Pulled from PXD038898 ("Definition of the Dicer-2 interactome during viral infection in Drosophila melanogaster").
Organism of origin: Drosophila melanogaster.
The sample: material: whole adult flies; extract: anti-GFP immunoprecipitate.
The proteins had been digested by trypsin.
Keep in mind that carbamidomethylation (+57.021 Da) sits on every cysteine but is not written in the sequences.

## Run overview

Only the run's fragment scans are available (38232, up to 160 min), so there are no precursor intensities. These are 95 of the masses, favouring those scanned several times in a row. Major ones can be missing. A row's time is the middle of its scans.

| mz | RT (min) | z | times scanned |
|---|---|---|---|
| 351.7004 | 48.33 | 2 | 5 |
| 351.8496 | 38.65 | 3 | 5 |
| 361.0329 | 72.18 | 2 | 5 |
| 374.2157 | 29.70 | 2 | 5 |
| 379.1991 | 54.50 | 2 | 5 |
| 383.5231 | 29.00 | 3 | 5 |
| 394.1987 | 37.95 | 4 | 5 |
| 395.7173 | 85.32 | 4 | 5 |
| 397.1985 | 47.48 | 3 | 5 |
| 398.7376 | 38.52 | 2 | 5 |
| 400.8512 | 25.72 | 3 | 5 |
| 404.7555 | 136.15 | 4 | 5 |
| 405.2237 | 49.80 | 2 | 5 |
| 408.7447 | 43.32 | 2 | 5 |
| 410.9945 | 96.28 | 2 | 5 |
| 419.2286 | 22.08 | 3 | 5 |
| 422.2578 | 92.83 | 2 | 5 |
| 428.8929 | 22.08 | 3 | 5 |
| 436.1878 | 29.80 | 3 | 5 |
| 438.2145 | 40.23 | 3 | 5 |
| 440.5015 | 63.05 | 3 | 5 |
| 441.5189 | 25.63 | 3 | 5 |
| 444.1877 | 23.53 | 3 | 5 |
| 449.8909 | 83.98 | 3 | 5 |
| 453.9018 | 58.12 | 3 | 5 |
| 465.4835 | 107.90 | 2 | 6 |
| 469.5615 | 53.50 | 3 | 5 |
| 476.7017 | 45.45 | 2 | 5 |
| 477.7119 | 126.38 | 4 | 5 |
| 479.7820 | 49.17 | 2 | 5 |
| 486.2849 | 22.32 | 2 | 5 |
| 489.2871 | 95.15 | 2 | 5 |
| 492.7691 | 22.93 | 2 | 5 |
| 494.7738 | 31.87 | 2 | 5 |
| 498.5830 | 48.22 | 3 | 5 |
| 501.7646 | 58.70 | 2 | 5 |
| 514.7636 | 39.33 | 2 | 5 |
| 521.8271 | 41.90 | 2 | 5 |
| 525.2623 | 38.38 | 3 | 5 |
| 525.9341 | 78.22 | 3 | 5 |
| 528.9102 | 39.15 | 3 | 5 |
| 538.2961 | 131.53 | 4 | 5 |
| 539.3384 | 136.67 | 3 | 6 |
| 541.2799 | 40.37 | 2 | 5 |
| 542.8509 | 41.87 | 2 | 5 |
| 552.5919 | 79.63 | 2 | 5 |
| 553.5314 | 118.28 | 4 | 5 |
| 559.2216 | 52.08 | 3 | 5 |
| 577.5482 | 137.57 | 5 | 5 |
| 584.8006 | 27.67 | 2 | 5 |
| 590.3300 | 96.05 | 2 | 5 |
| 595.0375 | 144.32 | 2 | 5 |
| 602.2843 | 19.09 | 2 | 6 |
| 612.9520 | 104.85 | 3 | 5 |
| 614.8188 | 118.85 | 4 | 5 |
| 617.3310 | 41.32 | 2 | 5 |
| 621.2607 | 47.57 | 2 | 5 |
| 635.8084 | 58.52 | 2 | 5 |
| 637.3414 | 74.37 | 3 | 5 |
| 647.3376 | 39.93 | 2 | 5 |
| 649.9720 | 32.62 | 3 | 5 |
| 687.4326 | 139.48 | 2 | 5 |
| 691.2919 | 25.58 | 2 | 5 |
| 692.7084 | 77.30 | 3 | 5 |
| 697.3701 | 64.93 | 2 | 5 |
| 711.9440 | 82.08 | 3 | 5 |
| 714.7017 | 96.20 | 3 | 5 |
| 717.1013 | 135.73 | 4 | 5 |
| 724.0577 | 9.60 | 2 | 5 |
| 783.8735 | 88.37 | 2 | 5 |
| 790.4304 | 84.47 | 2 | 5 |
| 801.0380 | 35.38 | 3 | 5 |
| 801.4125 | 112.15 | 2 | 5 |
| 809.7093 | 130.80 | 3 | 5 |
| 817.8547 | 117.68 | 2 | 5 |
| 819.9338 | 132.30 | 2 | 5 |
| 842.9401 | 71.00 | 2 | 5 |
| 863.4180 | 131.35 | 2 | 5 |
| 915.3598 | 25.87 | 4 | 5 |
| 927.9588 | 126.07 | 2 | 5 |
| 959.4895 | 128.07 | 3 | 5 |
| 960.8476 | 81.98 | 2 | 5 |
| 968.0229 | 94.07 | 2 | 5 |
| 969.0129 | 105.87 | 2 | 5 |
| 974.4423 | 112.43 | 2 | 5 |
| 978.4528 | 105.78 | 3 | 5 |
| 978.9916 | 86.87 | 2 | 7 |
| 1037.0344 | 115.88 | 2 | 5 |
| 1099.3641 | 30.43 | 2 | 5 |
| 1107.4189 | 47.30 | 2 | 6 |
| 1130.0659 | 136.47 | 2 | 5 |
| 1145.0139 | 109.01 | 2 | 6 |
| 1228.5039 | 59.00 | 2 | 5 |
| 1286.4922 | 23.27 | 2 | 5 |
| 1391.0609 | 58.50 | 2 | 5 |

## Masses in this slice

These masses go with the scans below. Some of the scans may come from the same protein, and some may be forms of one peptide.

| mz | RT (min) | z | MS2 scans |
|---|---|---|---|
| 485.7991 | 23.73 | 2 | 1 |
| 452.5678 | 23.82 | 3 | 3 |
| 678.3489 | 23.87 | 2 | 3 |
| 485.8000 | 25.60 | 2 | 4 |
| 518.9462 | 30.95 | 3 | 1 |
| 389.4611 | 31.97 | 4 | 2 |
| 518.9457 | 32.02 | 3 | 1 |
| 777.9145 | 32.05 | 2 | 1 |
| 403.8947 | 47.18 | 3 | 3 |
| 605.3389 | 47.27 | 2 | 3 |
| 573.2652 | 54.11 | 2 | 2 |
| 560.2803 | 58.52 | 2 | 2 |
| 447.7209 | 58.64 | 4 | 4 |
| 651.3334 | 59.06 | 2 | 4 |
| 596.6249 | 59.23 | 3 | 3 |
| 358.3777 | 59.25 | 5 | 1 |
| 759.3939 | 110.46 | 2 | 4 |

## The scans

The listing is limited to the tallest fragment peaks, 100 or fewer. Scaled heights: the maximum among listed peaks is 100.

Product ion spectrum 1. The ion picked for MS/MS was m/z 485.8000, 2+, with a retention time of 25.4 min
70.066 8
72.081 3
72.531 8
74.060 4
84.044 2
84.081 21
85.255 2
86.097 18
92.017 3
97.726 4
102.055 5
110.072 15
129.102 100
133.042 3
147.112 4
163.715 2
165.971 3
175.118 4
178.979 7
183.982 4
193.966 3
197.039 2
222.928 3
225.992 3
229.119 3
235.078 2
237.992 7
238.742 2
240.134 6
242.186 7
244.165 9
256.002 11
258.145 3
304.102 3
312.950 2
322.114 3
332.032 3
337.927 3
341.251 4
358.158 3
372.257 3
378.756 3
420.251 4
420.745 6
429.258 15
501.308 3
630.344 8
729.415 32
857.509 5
Best candidate: IKVEEKPK - high
Source protein: LD30439p (Dmel\CG12608, Q9VXW3)
Fragment ions: 147.112 [y1]; 244.165 [y2]; 372.257 [y3]; 501.308 [y4]; 630.344 [y5]; 729.415 [y6]; 857.509 [y7]; 429.258 [y7^2]; 242.186 [b2]; 341.251 [b3]; 129.102 [y1-18]; 420.251 [y7-18^2]; 420.745 [y7-17^2]; 358.158 [int. VEE]; 70.066 [imm. P]; 72.081 [imm. V]; 84.044 [imm. E-18]; 84.081 [imm. K-17]; 86.097 [imm. L/I]; 102.055 [imm. E]

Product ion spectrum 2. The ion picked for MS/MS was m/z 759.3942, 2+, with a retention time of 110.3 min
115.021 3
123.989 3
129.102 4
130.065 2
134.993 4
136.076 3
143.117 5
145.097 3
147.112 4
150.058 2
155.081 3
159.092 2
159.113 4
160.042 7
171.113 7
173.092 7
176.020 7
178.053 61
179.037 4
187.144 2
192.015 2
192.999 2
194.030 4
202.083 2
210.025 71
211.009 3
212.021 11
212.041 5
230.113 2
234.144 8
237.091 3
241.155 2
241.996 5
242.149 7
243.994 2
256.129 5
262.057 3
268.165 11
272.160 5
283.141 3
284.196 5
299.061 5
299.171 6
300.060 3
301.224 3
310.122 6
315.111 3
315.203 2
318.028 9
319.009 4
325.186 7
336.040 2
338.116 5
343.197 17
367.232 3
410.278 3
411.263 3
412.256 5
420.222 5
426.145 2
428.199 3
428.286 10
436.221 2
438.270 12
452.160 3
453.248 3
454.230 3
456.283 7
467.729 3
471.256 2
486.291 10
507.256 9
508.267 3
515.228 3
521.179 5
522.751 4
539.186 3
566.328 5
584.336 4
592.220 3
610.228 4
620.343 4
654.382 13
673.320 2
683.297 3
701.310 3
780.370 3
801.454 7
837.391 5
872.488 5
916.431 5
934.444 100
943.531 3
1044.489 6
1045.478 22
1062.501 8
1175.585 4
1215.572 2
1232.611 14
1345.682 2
Best candidate: ATLGLQPGCLSWSK - high
Source protein: LD30439p (Dmel\CG12608, Q9VXW3)
Fragment ions: 147.112 [y1]; 234.144 [y2]; 420.222 [y3]; 507.256 [y4]; 620.343 [y5]; 780.370 [y6]; 837.391 [y7]; 934.444 [y8]; 467.729 [y8^2]; 1062.501 [y9]; 1175.585 [y10]; 1232.611 [y11]; 1345.682 [y12]; 173.092 [b2]; 343.197 [b4]; 456.283 [b5]; 584.336 [b6]; 129.102 [y1-18]; 916.431 [y8-18]; 1044.489 [y9-18]; 1045.478 [y9-17]; 522.751 [y9-18^2]; 1215.572 [y11-17]; 155.081 [b2-18]; 268.165 [b3-18]; 325.186 [b4-18]; 438.270 [b5-18]; 566.328 [b6-18]; 145.097 [a2]; 315.203 [a4]; 428.286 [a5]; 143.117 [int. LG-28]; 171.113 [int. LG]; 242.149 [int. LQ]; 272.160 [int. TLG]; 283.141 [int. QPG]; 284.196 [int. LGL]; 299.171 [int. GLQ]; 315.111 [int. PGC]; 412.256 [int. LGLQ]; 515.228 [int. PGCLS]; 701.310 [int. PGCLSW]; 159.092 [imm. W]

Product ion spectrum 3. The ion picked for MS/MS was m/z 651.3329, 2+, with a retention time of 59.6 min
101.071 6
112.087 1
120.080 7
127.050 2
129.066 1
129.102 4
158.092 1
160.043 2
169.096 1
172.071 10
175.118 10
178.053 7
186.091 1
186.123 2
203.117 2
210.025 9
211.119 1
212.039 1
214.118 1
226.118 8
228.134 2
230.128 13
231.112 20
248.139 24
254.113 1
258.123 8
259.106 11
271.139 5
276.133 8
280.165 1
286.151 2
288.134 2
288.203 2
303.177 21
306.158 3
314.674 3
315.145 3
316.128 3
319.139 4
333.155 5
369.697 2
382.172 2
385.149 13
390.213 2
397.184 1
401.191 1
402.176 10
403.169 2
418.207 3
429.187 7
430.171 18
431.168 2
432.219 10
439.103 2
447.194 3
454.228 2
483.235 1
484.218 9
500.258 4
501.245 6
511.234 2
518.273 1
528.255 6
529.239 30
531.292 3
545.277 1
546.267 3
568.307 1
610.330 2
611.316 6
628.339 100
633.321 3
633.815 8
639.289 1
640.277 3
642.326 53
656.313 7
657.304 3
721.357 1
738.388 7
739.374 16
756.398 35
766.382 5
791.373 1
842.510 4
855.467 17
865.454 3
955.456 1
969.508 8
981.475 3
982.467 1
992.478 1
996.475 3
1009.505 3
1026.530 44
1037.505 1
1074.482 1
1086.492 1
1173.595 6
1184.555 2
Best candidate: QFGNVQPVEQR - high
Source protein: LD30439p (Dmel\CG12608, Q9VXW3)
Fragment ions: 175.118 [y1]; 303.177 [y2]; 432.219 [y3]; 531.292 [y4]; 628.339 [y5]; 314.674 [y5^2]; 756.398 [y6]; 855.467 [y7]; 969.508 [y8]; 1026.530 [y9]; 1173.595 [y10]; 276.133 [b2]; 333.155 [b3]; 447.194 [b4]; 546.267 [b5]; 158.092 [y1-17]; 286.151 [y2-17]; 610.330 [y5-18]; 611.316 [y5-17]; 306.158 [y5-17^2]; 738.388 [y6-18]; 739.374 [y6-17]; 369.697 [y6-18^2]; 1009.505 [y9-17]; 258.123 [b2-18]; 259.106 [b2-17]; 315.145 [b3-18]; 316.128 [b3-17]; 429.187 [b4-18]; 430.171 [b4-17]; 528.255 [b5-18]; 529.239 [b5-17]; 656.313 [b6-18]; 981.475 [b9-18]; 982.467 [b9-17]; 101.071 [a1]; 248.139 [a2]; 518.273 [a5]; 642.326 [precursor-18^2]; 172.071 [int. GN]; 186.123 [int. NV-28]; 214.118 [int. NV]; 226.118 [int. QP]; 228.134 [int. VQ]; 271.139 [int. GNV]; 319.139 [int. FGN]; 418.207 [int. FGNV]; 454.228 [int. QPVE]; 112.087 [imm. R-17]; 120.080 [imm. F]

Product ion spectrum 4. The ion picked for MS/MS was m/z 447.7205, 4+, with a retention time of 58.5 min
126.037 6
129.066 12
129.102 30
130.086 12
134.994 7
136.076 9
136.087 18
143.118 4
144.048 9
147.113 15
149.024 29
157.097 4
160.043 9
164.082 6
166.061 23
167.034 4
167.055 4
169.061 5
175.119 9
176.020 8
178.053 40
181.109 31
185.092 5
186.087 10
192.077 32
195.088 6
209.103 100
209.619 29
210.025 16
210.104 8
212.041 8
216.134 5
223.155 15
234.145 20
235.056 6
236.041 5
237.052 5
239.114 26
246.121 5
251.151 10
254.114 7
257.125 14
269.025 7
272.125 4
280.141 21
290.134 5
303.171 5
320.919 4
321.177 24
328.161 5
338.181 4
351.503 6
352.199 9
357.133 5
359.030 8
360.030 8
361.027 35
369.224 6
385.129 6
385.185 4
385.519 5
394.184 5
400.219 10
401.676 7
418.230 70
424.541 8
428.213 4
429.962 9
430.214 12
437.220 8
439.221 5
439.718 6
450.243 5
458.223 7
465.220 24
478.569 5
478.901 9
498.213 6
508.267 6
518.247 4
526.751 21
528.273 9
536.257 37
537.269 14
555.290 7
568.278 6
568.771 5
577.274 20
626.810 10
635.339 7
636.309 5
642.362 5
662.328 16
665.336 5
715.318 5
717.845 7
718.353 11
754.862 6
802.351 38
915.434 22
Best candidate: AHAGQAVTHISCHPSSK - high
Source protein: LD30439p (Dmel\CG12608, Q9VXW3)
Fragment ions: 147.113 [y1]; 234.145 [y2]; 321.177 [y3]; 418.230 [y4]; 209.619 [y4^2]; 555.290 [y5]; 715.318 [y6]; 239.114 [y6^3]; 802.351 [y7]; 401.676 [y7^2]; 915.434 [y8]; 458.223 [y8^2]; 526.751 [y9^2]; 351.503 [y9^3]; 577.274 [y10^2]; 385.185 [y10^3]; 626.810 [y11^2]; 662.328 [y12^2]; 754.862 [y14^2]; 429.962 [y16^4]; 209.103 [b2]; 280.141 [b3]; 465.220 [b5]; 536.257 [b6]; 437.220 [b9^2]; 129.102 [y1-18]; 130.086 [y1-17]; 216.134 [y2-18]; 400.219 [y4-18]; 717.845 [y13-17^2]; 518.247 [b6-18]; 428.213 [b9-18^2]; 528.273 [b11-18^2]; 181.109 [a2]; 129.066 [int. AG]; 157.097 [int. PS-28]; 185.092 [int. PS]; 186.087 [int. GQ]; 223.155 [int. HI-28]; 251.151 [int. HI]; 254.114 [int. PSS-18]; 257.125 [int. AGQ]; 272.125 [int. PSS]; 328.161 [int. AGQA]; 338.181 [int. VTH]; 352.199 [int. THI]; 385.129 [int. SCH]; 394.184 [int. HAGQ]; 498.213 [int. HISC]; 210.104 [b2 M+1]; 385.519 [y10^3 M+1]; 430.214 [y16^4 M+1]; 718.353 [y13-17^2 M+1]

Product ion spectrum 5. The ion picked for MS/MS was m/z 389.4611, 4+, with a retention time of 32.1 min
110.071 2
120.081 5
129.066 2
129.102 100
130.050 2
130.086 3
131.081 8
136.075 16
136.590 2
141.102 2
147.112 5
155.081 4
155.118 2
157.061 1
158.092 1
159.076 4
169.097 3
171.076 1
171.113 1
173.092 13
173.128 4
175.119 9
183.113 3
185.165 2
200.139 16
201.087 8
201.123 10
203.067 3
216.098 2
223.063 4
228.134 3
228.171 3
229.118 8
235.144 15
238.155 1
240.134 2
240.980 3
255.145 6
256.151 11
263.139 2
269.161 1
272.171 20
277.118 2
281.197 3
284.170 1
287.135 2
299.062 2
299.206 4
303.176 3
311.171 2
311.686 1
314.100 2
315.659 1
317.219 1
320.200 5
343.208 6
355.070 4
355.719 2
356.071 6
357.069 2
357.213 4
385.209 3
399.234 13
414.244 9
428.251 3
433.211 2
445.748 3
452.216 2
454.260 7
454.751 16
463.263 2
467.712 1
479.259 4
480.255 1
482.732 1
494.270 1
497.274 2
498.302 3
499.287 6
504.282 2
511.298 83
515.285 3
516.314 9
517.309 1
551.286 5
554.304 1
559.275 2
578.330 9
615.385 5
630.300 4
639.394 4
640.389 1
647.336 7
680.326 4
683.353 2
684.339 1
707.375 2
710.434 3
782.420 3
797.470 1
Best candidate: AKVESDQSAKPAAPR - high
Source protein: LD30439p (Dmel\CG12608, Q9VXW3)
Fragment ions: 175.119 [y1]; 272.171 [y2]; 136.590 [y2^2]; 343.208 [y3]; 414.244 [y4]; 511.298 [y5]; 256.151 [y5^2]; 639.394 [y6]; 320.200 [y6^2]; 710.434 [y7]; 355.719 [y7^2]; 797.470 [y8]; 399.234 [y8^2]; 463.263 [y9^2]; 200.139 [b2]; 299.206 [b3]; 428.251 [b4]; 515.285 [b5]; 630.300 [b6]; 315.659 [b6^2]; 158.092 [y1-17]; 255.145 [y2-17]; 494.270 [y5-17]; 311.686 [y6-17^2]; 454.260 [y9-18^2]; 454.751 [y9-17^2]; 183.113 [b2-17]; 281.197 [b3-18]; 141.102 [b3-18^2]; 497.274 [b5-18]; 385.209 [precursor-17^4]; 131.081 [int. SA-28]; 159.076 [int. SA]; 169.097 [int. PA]; 201.123 [int. VE-28]; 203.067 [int. SD]; 216.098 [int. QS]; 228.171 [int. KV]; 229.118 [int. VE]; 240.134 [int. PAA]; 287.135 [int. QSA]; 357.213 [int. KVE]

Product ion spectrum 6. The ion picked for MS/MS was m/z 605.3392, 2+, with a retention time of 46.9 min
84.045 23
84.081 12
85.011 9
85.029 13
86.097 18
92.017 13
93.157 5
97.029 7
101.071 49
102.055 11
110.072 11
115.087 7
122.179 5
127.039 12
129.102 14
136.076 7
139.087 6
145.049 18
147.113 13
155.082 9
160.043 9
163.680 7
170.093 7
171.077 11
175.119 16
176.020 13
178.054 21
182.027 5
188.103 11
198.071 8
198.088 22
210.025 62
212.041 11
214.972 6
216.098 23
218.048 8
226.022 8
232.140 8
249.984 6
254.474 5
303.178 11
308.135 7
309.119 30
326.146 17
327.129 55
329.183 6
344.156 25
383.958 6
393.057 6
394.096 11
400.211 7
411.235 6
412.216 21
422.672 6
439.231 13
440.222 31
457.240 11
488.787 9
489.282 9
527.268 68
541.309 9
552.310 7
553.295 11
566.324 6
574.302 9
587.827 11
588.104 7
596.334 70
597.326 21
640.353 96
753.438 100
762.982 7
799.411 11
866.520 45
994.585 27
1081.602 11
Best candidate: QSQIILSHAGR - high
Source protein: LD30439p (Dmel\CG12608, Q9VXW3)
Fragment ions: 175.119 [y1]; 232.140 [y2]; 303.178 [y3]; 527.268 [y5]; 640.353 [y6]; 753.438 [y7]; 866.520 [y8]; 994.585 [y9]; 1081.602 [y10]; 541.309 [y10^2]; 216.098 [b2]; 344.156 [b3]; 457.240 [b4]; 488.787 [y9-18^2]; 489.282 [y9-17^2]; 198.088 [b2-18]; 326.146 [b3-18]; 327.129 [b3-17]; 439.231 [b4-18]; 552.310 [b5-18]; 553.295 [b5-17]; 101.071 [a1]; 188.103 [a2]; 596.334 [precursor-18^2]; 329.183 [int. SQI]; 84.045 [imm. Q-17]; 86.097 [imm. L/I]; 110.072 [imm. H]

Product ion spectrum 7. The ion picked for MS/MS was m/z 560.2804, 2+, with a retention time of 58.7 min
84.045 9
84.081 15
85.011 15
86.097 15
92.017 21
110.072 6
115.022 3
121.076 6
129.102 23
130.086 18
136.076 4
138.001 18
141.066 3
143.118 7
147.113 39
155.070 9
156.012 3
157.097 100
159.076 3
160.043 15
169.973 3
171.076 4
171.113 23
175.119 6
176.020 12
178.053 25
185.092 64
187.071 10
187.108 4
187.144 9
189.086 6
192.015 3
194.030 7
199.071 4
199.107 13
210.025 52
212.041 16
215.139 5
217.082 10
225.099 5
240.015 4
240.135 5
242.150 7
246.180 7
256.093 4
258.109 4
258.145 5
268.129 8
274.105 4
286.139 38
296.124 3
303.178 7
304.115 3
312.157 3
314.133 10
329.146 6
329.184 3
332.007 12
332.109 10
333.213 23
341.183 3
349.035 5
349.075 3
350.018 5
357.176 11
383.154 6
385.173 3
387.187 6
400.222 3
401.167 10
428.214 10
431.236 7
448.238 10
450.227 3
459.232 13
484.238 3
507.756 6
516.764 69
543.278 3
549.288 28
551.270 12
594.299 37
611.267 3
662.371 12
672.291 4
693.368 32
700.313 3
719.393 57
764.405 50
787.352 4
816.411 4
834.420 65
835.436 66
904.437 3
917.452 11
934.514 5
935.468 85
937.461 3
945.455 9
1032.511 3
Best candidate: SPTDGLTDSVK - high
Source protein: LD30439p (Dmel\CG12608, Q9VXW3)
Fragment ions: 147.113 [y1]; 246.180 [y2]; 333.213 [y3]; 448.238 [y4]; 549.288 [y5]; 662.371 [y6]; 719.393 [y7]; 834.420 [y8]; 935.468 [y9]; 1032.511 [y10]; 516.764 [y10^2]; 185.092 [b2]; 286.139 [b3]; 401.167 [b4]; 787.352 [b8]; 129.102 [y1-18]; 130.086 [y1-17]; 816.411 [y8-18]; 917.452 [y9-18]; 459.232 [y9-18^2]; 507.756 [y10-18^2]; 268.129 [b3-18]; 383.154 [b4-18]; 157.097 [a2]; 258.145 [a3]; 551.270 [precursor-18^2]; 143.118 [int. GL-28]; 171.113 [int. GL]; 187.108 [int. SV]; 187.144 [int. LT-28]; 189.086 [int. TD-28]; 199.071 [int. TD-18]; 199.107 [int. PT]; 215.139 [int. LT]; 217.082 [int. TD]; 256.093 [int. TDG-18]; 274.105 [int. TDG]; 296.124 [int. PTD-18]; 304.115 [int. TDS]; 314.133 [int. PTD]; 387.187 [int. TDGL]; 484.238 [int. PTDGL]; 84.081 [imm. K-17]; 86.097 [imm. L/I]

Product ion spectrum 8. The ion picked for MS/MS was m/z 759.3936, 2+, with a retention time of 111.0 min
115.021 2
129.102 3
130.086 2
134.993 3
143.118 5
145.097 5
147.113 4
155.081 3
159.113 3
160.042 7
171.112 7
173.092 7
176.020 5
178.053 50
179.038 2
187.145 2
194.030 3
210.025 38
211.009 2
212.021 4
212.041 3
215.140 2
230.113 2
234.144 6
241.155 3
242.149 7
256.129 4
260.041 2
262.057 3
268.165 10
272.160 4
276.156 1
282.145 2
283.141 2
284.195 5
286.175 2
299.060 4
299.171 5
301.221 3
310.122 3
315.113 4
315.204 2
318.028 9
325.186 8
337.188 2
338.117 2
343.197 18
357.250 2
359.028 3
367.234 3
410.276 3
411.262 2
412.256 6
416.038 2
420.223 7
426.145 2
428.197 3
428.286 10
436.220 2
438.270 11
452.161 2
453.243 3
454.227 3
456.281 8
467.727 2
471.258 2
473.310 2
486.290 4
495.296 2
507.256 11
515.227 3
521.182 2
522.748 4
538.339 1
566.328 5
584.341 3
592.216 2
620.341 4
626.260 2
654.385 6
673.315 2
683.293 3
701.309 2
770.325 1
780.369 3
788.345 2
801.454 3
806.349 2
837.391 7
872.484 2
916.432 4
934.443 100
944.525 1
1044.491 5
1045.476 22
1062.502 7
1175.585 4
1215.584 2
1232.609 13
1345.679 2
Same precursor as scan 2. Recurring here: scan 2's y6, y7, y8, y8^2, y9, y10, y11 and y12.
Best candidate: ATLGLQPGCLSWSK - high
Source protein: LD30439p (Dmel\CG12608, Q9VXW3)
Fragment ions: 147.113 [y1]; 234.144 [y2]; 420.223 [y3]; 507.256 [y4]; 620.341 [y5]; 780.369 [y6]; 837.391 [y7]; 934.443 [y8]; 467.727 [y8^2]; 1062.502 [y9]; 1175.585 [y10]; 1232.609 [y11]; 1345.679 [y12]; 173.092 [b2]; 286.175 [b3]; 343.197 [b4]; 456.281 [b5]; 584.341 [b6]; 129.102 [y1-18]; 130.086 [y1-17]; 916.432 [y8-18]; 1044.491 [y9-18]; 1045.476 [y9-17]; 522.748 [y9-18^2]; 1215.584 [y11-17]; 155.081 [b2-18]; 268.165 [b3-18]; 325.186 [b4-18]; 438.270 [b5-18]; 566.328 [b6-18]; 145.097 [a2]; 315.204 [a4]; 428.286 [a5]; 143.118 [int. LG-28]; 171.112 [int. LG]; 187.145 [int. TL-28]; 215.140 [int. TL]; 242.149 [int. LQ]; 272.160 [int. TLG]; 283.141 [int. QPG]; 284.195 [int. LGL]; 299.171 [int. GLQ]; 315.113 [int. PGC]; 412.256 [int. LGLQ]; 428.197 [int. PGCL]; 515.227 [int. PGCLS]; 701.309 [int. PGCLSW]

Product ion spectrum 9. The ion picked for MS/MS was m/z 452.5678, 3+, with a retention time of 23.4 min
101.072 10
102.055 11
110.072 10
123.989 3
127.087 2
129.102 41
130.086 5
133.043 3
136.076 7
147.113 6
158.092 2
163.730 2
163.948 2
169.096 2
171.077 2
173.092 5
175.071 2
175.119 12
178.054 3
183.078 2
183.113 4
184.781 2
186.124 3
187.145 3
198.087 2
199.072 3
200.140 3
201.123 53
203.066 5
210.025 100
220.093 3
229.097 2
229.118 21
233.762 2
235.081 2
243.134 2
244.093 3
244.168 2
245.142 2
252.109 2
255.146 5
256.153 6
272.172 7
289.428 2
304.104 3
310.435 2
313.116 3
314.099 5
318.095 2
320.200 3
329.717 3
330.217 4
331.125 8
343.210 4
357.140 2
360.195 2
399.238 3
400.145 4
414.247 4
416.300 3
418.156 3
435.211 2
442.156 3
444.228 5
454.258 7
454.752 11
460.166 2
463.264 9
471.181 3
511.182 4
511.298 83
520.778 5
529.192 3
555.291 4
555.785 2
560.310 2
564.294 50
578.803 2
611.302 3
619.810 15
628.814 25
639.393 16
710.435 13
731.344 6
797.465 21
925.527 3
Against scan 5, this peptide measures about 199.13 Da lighter. Shared peaks include scan 5's y5, y5^2, y6, y6^2, y7, y8, y8^2 and y9^2. Moved by the same mass: scan 5's b4 to 229.118 (b2 here).
Best candidate: VESDQSAKPAAPR - high
Source protein: LD30439p (Dmel\CG12608, Q9VXW3)
Fragment ions: 175.119 [y1]; 272.172 [y2]; 343.210 [y3]; 414.247 [y4]; 511.298 [y5]; 256.153 [y5^2]; 639.393 [y6]; 320.200 [y6^2]; 710.435 [y7]; 797.465 [y8]; 399.238 [y8^2]; 925.527 [y9]; 463.264 [y9^2]; 520.778 [y10^2]; 564.294 [y11^2]; 628.814 [y12^2]; 229.118 [b2]; 158.092 [y1-17]; 255.146 [y2-17]; 454.258 [y9-18^2]; 454.752 [y9-17^2]; 555.291 [y11-18^2]; 555.785 [y11-17^2]; 619.810 [y12-18^2]; 201.123 [a2]; 169.096 [int. PA]; 175.071 [int. SD-28]; 200.140 [int. AK]; 203.066 [int. SD]; 244.093 [int. DQ]; 313.116 [int. SDQ-18]; 331.125 [int. SDQ]; 418.156 [int. SDQS]; 460.166 [int. ESDQ]; 101.072 [imm. Q]; 102.055 [imm. E]

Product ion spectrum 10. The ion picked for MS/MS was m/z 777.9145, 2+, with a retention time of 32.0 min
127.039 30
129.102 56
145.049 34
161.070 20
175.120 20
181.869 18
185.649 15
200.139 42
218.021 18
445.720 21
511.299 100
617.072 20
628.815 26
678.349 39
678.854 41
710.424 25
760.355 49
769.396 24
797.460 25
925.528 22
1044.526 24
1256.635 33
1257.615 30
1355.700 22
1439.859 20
The same neutral mass as scan 5, in a different charge state and at about the same time. Shared peaks include scan 5's b2, y1, y5, y7 and y8.
Best candidate: AKVESDQSAKPAAPR - high
Source protein: LD30439p (Dmel\CG12608, Q9VXW3)
Fragment ions: 175.120 [y1]; 511.299 [y5]; 710.424 [y7]; 797.460 [y8]; 925.528 [y9]; 1256.635 [y12]; 628.815 [y12^2]; 1355.700 [y13]; 678.349 [y13^2]; 200.139 [b2]; 1044.526 [b10]; 769.396 [precursor-17^2]; 678.854 [y13^2 M+1]

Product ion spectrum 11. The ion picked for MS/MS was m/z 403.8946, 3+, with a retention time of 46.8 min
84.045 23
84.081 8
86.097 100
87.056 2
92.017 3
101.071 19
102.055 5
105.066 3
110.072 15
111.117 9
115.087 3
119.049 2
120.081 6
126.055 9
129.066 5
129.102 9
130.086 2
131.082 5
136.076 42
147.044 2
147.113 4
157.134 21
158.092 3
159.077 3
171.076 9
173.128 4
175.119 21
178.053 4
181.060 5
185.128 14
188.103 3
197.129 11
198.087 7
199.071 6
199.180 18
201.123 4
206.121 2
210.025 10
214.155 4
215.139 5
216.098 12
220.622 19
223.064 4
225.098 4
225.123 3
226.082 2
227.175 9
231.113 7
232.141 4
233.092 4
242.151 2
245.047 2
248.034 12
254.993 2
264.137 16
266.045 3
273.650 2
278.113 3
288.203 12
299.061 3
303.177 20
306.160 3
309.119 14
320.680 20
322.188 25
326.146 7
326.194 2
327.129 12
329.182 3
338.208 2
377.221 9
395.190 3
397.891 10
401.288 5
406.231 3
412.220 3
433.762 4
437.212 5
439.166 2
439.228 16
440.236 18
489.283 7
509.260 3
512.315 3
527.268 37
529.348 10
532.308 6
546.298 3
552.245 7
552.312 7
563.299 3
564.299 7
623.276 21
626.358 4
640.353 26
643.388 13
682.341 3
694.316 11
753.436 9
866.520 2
The same neutral mass as scan 6, in a different charge state and at about the same time. Recurring here: scan 6's b2, y1, y2, y3, y5, y6, y7 and y8.
Best candidate: QSQIILSHAGR - high
Source protein: LD30439p (Dmel\CG12608, Q9VXW3)
Fragment ions: 175.119 [y1]; 232.141 [y2]; 303.177 [y3]; 440.236 [y4]; 220.622 [y4^2]; 527.268 [y5]; 264.137 [y5^2]; 640.353 [y6]; 320.680 [y6^2]; 753.436 [y7]; 377.221 [y7^2]; 866.520 [y8]; 433.762 [y8^2]; 216.098 [b2]; 158.092 [y1-17]; 509.260 [y5-18]; 489.283 [y9-17^2]; 532.308 [y10-18^2]; 198.087 [b2-18]; 199.071 [b2-17]; 326.146 [b3-18]; 327.129 [b3-17]; 439.228 [b4-18]; 552.312 [b5-18]; 101.071 [a1]; 188.103 [a2]; 397.891 [precursor-18^3]; 129.066 [int. AG]; 173.128 [int. LS-28]; 199.180 [int. II-28]; 201.123 [int. LS]; 214.155 [int. QI-28]; 225.098 [int. SH]; 227.175 [int. II]; 242.151 [int. QI]; 329.182 [int. SQI]; 84.045 [imm. Q-17]; 86.097 [imm. L/I]; 110.072 [imm. H]

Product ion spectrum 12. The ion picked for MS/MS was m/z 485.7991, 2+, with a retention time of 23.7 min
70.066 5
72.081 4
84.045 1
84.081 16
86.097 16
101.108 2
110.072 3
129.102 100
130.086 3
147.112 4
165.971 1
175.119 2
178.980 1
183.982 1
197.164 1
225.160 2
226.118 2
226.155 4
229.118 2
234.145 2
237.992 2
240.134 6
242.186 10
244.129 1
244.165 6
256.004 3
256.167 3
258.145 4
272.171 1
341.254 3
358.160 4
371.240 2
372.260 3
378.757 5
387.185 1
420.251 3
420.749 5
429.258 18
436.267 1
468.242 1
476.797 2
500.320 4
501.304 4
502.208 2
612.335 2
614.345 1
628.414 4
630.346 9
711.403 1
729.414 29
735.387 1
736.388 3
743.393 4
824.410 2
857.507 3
Same precursor as scan 1, but 2 min earlier. The peaks in common include that scan's y1, y2, y3, y4, y5, y6, y7 and y7^2.
Best candidate: IKVEEKPK - high
Source protein: LD30439p (Dmel\CG12608, Q9VXW3)
Fragment ions: 147.112 [y1]; 244.165 [y2]; 372.260 [y3]; 501.304 [y4]; 630.346 [y5]; 729.414 [y6]; 857.507 [y7]; 429.258 [y7^2]; 242.186 [b2]; 341.254 [b3]; 129.102 [y1-18]; 130.086 [y1-17]; 226.155 [y2-18]; 612.335 [y5-18]; 711.403 [y6-18]; 420.251 [y7-18^2]; 420.749 [y7-17^2]; 225.160 [b2-17]; 476.797 [precursor-18^2]; 229.118 [int. VE]; 240.134 [int. EK-18]; 258.145 [int. EK]; 358.160 [int. VEE]; 387.185 [int. EEK]; 70.066 [imm. P]; 72.081 [imm. V]; 84.045 [imm. E-18]; 84.081 [imm. K-17]; 86.097 [imm. L/I]; 101.108 [imm. K]

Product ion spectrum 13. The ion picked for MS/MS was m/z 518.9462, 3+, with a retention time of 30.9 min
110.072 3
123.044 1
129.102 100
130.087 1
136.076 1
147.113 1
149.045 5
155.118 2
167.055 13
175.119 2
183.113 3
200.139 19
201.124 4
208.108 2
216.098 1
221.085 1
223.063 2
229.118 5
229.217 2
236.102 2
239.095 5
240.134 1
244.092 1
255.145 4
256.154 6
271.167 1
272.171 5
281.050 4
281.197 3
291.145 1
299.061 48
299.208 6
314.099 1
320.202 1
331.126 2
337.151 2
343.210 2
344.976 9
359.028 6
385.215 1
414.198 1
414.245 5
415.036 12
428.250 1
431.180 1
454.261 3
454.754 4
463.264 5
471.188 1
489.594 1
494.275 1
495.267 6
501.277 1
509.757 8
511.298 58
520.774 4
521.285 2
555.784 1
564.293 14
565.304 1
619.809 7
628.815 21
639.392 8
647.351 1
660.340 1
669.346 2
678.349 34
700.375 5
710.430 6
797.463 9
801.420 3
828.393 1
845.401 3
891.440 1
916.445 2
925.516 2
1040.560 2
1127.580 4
The same neutral mass as scan 5, at another charge. Shared peaks include scan 5's y4, y5, y5^2, y6, y6^2, y7, y8 and y9^2.
Best candidate: AKVESDQSAKPAAPR - high
Source protein: LD30439p (Dmel\CG12608, Q9VXW3)
Fragment ions: 175.119 [y1]; 272.171 [y2]; 343.210 [y3]; 414.245 [y4]; 511.298 [y5]; 256.154 [y5^2]; 639.392 [y6]; 320.202 [y6^2]; 710.430 [y7]; 797.463 [y8]; 925.516 [y9]; 463.264 [y9^2]; 520.774 [y10^2]; 1127.580 [y11]; 564.293 [y11^2]; 628.815 [y12^2]; 678.349 [y13^2]; 495.267 [y14^3]; 200.139 [b2]; 299.208 [b3]; 428.250 [b4]; 845.401 [b8]; 916.445 [b9]; 255.145 [y2-17]; 494.275 [y5-17]; 454.261 [y9-18^2]; 454.754 [y9-17^2]; 555.784 [y11-17^2]; 619.809 [y12-18^2]; 669.346 [y13-18^2]; 183.113 [b2-17]; 281.197 [b3-18]; 414.198 [b8-18^2]; 201.124 [int. VE-28]; 216.098 [int. QS]; 229.118 [int. VE]; 240.134 [int. PAA]; 244.092 [int. DQ]; 331.126 [int. SDQ]; 431.180 [int. VESD]

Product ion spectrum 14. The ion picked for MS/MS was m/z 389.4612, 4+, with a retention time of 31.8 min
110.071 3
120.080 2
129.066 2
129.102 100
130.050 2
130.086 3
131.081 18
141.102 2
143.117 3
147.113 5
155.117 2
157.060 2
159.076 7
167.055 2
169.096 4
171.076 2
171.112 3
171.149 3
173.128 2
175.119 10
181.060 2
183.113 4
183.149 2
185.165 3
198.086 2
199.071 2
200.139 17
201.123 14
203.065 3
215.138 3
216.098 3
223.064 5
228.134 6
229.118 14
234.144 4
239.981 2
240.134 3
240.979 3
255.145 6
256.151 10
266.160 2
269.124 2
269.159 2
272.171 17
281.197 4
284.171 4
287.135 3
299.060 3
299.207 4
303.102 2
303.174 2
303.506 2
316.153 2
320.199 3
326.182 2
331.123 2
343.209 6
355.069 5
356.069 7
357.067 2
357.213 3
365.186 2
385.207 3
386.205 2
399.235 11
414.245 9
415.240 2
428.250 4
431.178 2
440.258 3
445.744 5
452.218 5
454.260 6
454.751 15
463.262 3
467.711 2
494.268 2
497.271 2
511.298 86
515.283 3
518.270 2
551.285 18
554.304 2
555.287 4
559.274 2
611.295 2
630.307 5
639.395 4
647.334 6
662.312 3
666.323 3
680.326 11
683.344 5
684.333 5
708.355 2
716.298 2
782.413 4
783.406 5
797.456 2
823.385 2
The same precursor as scan 5 and at about the same time. The peaks in common include that scan's y4, y5, y5^2, y6, y6^2, y8, y8^2 and y9^2.
Best candidate: AKVESDQSAKPAAPR - high
Source protein: LD30439p (Dmel\CG12608, Q9VXW3)
Fragment ions: 175.119 [y1]; 272.171 [y2]; 343.209 [y3]; 414.245 [y4]; 511.298 [y5]; 256.151 [y5^2]; 639.395 [y6]; 320.199 [y6^2]; 797.456 [y8]; 399.235 [y8^2]; 463.262 [y9^2]; 200.139 [b2]; 299.207 [b3]; 428.250 [b4]; 515.283 [b5]; 630.307 [b6]; 255.145 [y2-17]; 326.182 [y3-17]; 494.268 [y5-17]; 454.260 [y9-18^2]; 454.751 [y9-17^2]; 555.287 [y11-18^2]; 183.113 [b2-17]; 281.197 [b3-18]; 141.102 [b3-18^2]; 497.271 [b5-18]; 385.207 [precursor-17^4]; 240.134 [int. PAA]; 269.124 [int. QSA-18]; 287.135 [int. QSA]; 331.123 [int. SDQ]; 357.213 [int. KVE]; 431.178 [int. VESD]

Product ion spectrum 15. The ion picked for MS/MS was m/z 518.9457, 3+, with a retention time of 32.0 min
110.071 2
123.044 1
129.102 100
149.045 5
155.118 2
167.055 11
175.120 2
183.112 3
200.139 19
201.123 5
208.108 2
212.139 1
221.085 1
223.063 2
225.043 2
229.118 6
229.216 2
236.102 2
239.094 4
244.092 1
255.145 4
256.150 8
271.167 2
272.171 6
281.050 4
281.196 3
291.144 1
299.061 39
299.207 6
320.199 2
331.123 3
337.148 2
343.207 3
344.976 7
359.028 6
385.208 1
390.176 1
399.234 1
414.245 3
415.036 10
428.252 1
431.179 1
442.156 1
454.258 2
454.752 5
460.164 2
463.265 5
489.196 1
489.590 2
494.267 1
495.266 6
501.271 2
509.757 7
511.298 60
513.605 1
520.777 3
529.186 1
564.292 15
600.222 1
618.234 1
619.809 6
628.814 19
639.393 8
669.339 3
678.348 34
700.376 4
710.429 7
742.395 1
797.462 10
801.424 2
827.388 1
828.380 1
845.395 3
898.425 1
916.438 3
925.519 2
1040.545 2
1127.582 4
The same neutral mass as scan 5, at another charge and at about the same time. Recurring here: that scan's y5, y5^2, y6, y6^2, y7, y8, y8^2 and y9^2.
Best candidate: AKVESDQSAKPAAPR - high
Source protein: LD30439p (Dmel\CG12608, Q9VXW3)
Fragment ions: 175.120 [y1]; 272.171 [y2]; 343.207 [y3]; 414.245 [y4]; 511.298 [y5]; 256.150 [y5^2]; 639.393 [y6]; 320.199 [y6^2]; 710.429 [y7]; 797.462 [y8]; 399.234 [y8^2]; 925.519 [y9]; 463.265 [y9^2]; 1040.545 [y10]; 520.777 [y10^2]; 1127.582 [y11]; 564.292 [y11^2]; 628.814 [y12^2]; 678.348 [y13^2]; 742.395 [y14^2]; 495.266 [y14^3]; 200.139 [b2]; 299.207 [b3]; 428.252 [b4]; 845.395 [b8]; 916.438 [b9]; 255.145 [y2-17]; 494.267 [y5-17]; 454.258 [y9-18^2]; 454.752 [y9-17^2]; 619.809 [y12-18^2]; 669.339 [y13-18^2]; 183.112 [b2-17]; 281.196 [b3-18]; 827.388 [b8-18]; 898.425 [b9-18]; 201.123 [int. VE-28]; 229.118 [int. VE]; 244.092 [int. DQ]; 331.123 [int. SDQ]; 431.179 [int. VESD]; 460.164 [int. ESDQ]

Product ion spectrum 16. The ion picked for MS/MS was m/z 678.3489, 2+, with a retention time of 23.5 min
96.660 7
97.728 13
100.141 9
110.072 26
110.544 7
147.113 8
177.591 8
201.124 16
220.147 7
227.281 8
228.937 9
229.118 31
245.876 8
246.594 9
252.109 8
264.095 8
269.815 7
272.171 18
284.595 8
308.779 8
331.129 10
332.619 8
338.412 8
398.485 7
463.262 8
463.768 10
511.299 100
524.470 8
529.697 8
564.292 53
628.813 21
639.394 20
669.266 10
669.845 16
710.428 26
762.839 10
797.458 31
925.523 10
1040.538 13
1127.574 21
The same neutral mass as scan 9, at another charge and at about the same time. Shared peaks include that scan's y5, y6, y7, y8, y9, y9^2, y11^2 and y12^2.
Best candidate: VESDQSAKPAAPR - high
Source protein: LD30439p (Dmel\CG12608, Q9VXW3)
Fragment ions: 272.171 [y2]; 511.299 [y5]; 639.394 [y6]; 710.428 [y7]; 797.458 [y8]; 925.523 [y9]; 463.262 [y9^2]; 1040.538 [y10]; 1127.574 [y11]; 564.292 [y11^2]; 628.813 [y12^2]; 229.118 [b2]; 201.124 [a2]

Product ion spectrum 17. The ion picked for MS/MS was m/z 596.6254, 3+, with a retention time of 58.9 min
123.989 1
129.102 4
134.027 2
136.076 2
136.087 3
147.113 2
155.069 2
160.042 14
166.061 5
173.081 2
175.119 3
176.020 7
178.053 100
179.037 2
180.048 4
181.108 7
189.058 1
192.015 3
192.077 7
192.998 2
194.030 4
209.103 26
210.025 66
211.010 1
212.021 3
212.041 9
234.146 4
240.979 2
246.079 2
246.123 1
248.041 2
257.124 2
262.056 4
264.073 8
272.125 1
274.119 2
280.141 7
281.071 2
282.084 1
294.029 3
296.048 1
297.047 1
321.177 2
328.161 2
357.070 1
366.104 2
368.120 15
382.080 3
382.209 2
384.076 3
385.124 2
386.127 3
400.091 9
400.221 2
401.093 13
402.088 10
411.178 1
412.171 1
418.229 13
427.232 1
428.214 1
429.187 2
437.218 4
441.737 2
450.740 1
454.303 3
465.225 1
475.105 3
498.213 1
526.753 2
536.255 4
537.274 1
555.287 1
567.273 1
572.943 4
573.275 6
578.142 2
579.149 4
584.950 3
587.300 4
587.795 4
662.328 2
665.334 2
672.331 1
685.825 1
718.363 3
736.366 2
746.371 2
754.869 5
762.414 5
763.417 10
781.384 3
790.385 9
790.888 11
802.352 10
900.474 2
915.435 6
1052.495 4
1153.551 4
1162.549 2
The same neutral mass as scan 4, at another charge and at about the same time. Recurring here: scan 4's y3, y4, y5, y7, y8, y9^2, y12^2 and y14^2.
Best candidate: AHAGQAVTHISCHPSSK - high
Source protein: LD30439p (Dmel\CG12608, Q9VXW3)
Fragment ions: 147.113 [y1]; 234.146 [y2]; 321.177 [y3]; 418.229 [y4]; 555.287 [y5]; 802.352 [y7]; 915.435 [y8]; 1052.495 [y9]; 526.753 [y9^2]; 1153.551 [y10]; 662.328 [y12^2]; 754.869 [y14^2]; 790.385 [y15^2]; 572.943 [y16^3]; 209.103 [b2]; 280.141 [b3]; 465.225 [b5]; 536.255 [b6]; 736.366 [b8]; 437.218 [b9^2]; 537.274 [b11^2]; 685.825 [b13^2]; 129.102 [y1-18]; 400.221 [y4-18]; 781.384 [y15-18^2]; 718.363 [b8-18]; 428.214 [b9-18^2]; 181.108 [a2]; 257.124 [int. AGQ]; 272.125 [int. PSS]; 328.161 [int. AGQA]; 498.213 [int. HISC]; 573.275 [y16^3 M+1]; 790.888 [y15^2 M+1]

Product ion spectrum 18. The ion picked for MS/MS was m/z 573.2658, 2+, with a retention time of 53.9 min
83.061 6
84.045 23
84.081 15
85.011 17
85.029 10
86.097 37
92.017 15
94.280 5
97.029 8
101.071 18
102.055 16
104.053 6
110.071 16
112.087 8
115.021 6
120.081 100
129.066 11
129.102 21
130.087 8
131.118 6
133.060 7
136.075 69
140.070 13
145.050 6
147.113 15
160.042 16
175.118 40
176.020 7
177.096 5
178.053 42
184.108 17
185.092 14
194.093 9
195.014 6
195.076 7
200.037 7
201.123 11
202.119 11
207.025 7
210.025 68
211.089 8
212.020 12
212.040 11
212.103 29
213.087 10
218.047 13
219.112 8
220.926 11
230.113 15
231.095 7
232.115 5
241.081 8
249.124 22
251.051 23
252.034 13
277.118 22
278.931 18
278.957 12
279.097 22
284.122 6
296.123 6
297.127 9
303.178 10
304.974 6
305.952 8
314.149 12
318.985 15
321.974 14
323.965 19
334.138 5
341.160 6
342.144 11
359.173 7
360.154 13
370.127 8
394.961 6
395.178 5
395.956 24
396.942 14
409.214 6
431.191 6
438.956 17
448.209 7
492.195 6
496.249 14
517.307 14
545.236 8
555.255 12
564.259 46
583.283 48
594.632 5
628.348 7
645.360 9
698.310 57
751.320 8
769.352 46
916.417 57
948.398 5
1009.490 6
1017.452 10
Best candidate: QTFADSSYAR - high
Source protein: a variant or close relative of LD30439p (Dmel\CG12608, Q9VXW3)
Fragment ions: 175.118 [y1]; 409.214 [y3]; 496.249 [y4]; 583.283 [y5]; 698.310 [y6]; 769.352 [y7]; 916.417 [y8]; 1017.452 [y9]; 230.113 [b2]; 212.103 [b2-18]; 213.087 [b2-17]; 359.173 [b3-18]; 360.154 [b3-17]; 431.191 [b4-17]; 545.236 [b5-18]; 101.071 [a1]; 202.119 [a2]; 564.259 [precursor-18^2]; 334.138 [int. FAD]; 84.045 [imm. Q-17]; 112.087 [imm. R-17]; 120.081 [imm. F]; 136.075 [imm. Y]

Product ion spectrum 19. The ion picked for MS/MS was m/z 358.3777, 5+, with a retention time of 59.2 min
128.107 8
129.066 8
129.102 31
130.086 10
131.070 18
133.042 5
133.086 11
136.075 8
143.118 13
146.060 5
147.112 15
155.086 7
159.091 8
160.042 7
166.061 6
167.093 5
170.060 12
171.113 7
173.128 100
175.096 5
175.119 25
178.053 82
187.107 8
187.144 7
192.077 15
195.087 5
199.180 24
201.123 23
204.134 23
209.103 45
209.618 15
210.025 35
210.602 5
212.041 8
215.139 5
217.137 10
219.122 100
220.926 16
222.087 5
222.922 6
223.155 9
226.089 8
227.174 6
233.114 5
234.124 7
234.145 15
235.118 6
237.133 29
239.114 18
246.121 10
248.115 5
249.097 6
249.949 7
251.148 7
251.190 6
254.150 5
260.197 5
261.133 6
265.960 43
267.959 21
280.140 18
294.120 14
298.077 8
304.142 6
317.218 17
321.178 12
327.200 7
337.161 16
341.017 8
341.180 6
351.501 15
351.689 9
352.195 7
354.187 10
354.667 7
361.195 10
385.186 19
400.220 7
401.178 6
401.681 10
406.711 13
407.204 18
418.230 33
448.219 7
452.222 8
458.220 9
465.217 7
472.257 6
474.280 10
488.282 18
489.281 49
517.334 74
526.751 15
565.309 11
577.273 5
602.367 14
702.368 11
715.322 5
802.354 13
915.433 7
The same neutral mass as scan 4, at another charge. Recurring here: that scan's y7, y7^2, y8, y8^2, y9^2, y9^3, y10^2 and y10^3.
Best candidate: AHAGQAVTHISCHPSSK - high
Source protein: LD30439p (Dmel\CG12608, Q9VXW3)
Fragment ions: 147.112 [y1]; 234.145 [y2]; 321.178 [y3]; 418.230 [y4]; 209.618 [y4^2]; 715.322 [y6]; 239.114 [y6^3]; 802.354 [y7]; 401.681 [y7^2]; 915.433 [y8]; 458.220 [y8^2]; 526.751 [y9^2]; 351.501 [y9^3]; 577.273 [y10^2]; 385.186 [y10^3]; 209.103 [b2]; 280.140 [b3]; 337.161 [b4]; 465.217 [b5]; 233.114 [b5^2]; 129.102 [y1-18]; 130.086 [y1-17]; 400.220 [y4-18]; 352.195 [int. THI]; 133.042 [imm. C(cam)]

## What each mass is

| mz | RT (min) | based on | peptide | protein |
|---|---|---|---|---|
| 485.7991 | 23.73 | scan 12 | IKVEEKPK | LD30439p (Q9VXW3) |
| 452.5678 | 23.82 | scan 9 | VESDQSAKPAAPR | LD30439p (Q9VXW3) |
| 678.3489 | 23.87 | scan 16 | VESDQSAKPAAPR | LD30439p (Q9VXW3) |
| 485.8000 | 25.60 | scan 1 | IKVEEKPK | LD30439p (Q9VXW3) |
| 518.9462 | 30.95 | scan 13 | AKVESDQSAKPAAPR | LD30439p (Q9VXW3) |
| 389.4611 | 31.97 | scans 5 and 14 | AKVESDQSAKPAAPR | LD30439p (Q9VXW3) |
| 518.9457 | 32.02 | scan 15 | AKVESDQSAKPAAPR | LD30439p (Q9VXW3) |
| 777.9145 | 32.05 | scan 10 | AKVESDQSAKPAAPR | LD30439p (Q9VXW3) |
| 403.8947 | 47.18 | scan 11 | QSQIILSHAGR | LD30439p (Q9VXW3) |
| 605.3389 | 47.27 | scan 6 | QSQIILSHAGR | LD30439p (Q9VXW3) |
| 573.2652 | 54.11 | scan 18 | QTFADSSYAR | a variant or close relative of LD30439p (Q9VXW3) |
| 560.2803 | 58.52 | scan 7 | SPTDGLTDSVK | LD30439p (Q9VXW3) |
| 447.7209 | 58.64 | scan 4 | AHAGQAVTHISCHPSSK | LD30439p (Q9VXW3) |
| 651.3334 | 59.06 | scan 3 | QFGNVQPVEQR | LD30439p (Q9VXW3) |
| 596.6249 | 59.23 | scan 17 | AHAGQAVTHISCHPSSK | LD30439p (Q9VXW3) |
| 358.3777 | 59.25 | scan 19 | AHAGQAVTHISCHPSSK | LD30439p (Q9VXW3) |
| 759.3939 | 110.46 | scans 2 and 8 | ATLGLQPGCLSWSK | LD30439p (Q9VXW3) |

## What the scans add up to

- Scans 1, 2, 3, 4, 5, 6, 7, 8, 9, 10, 11, 12, 13, 14, 15, 16, 17, 18 and 19: 9 peptides of LD30439p (Dmel\CG12608, Q9VXW3) or of its close relatives.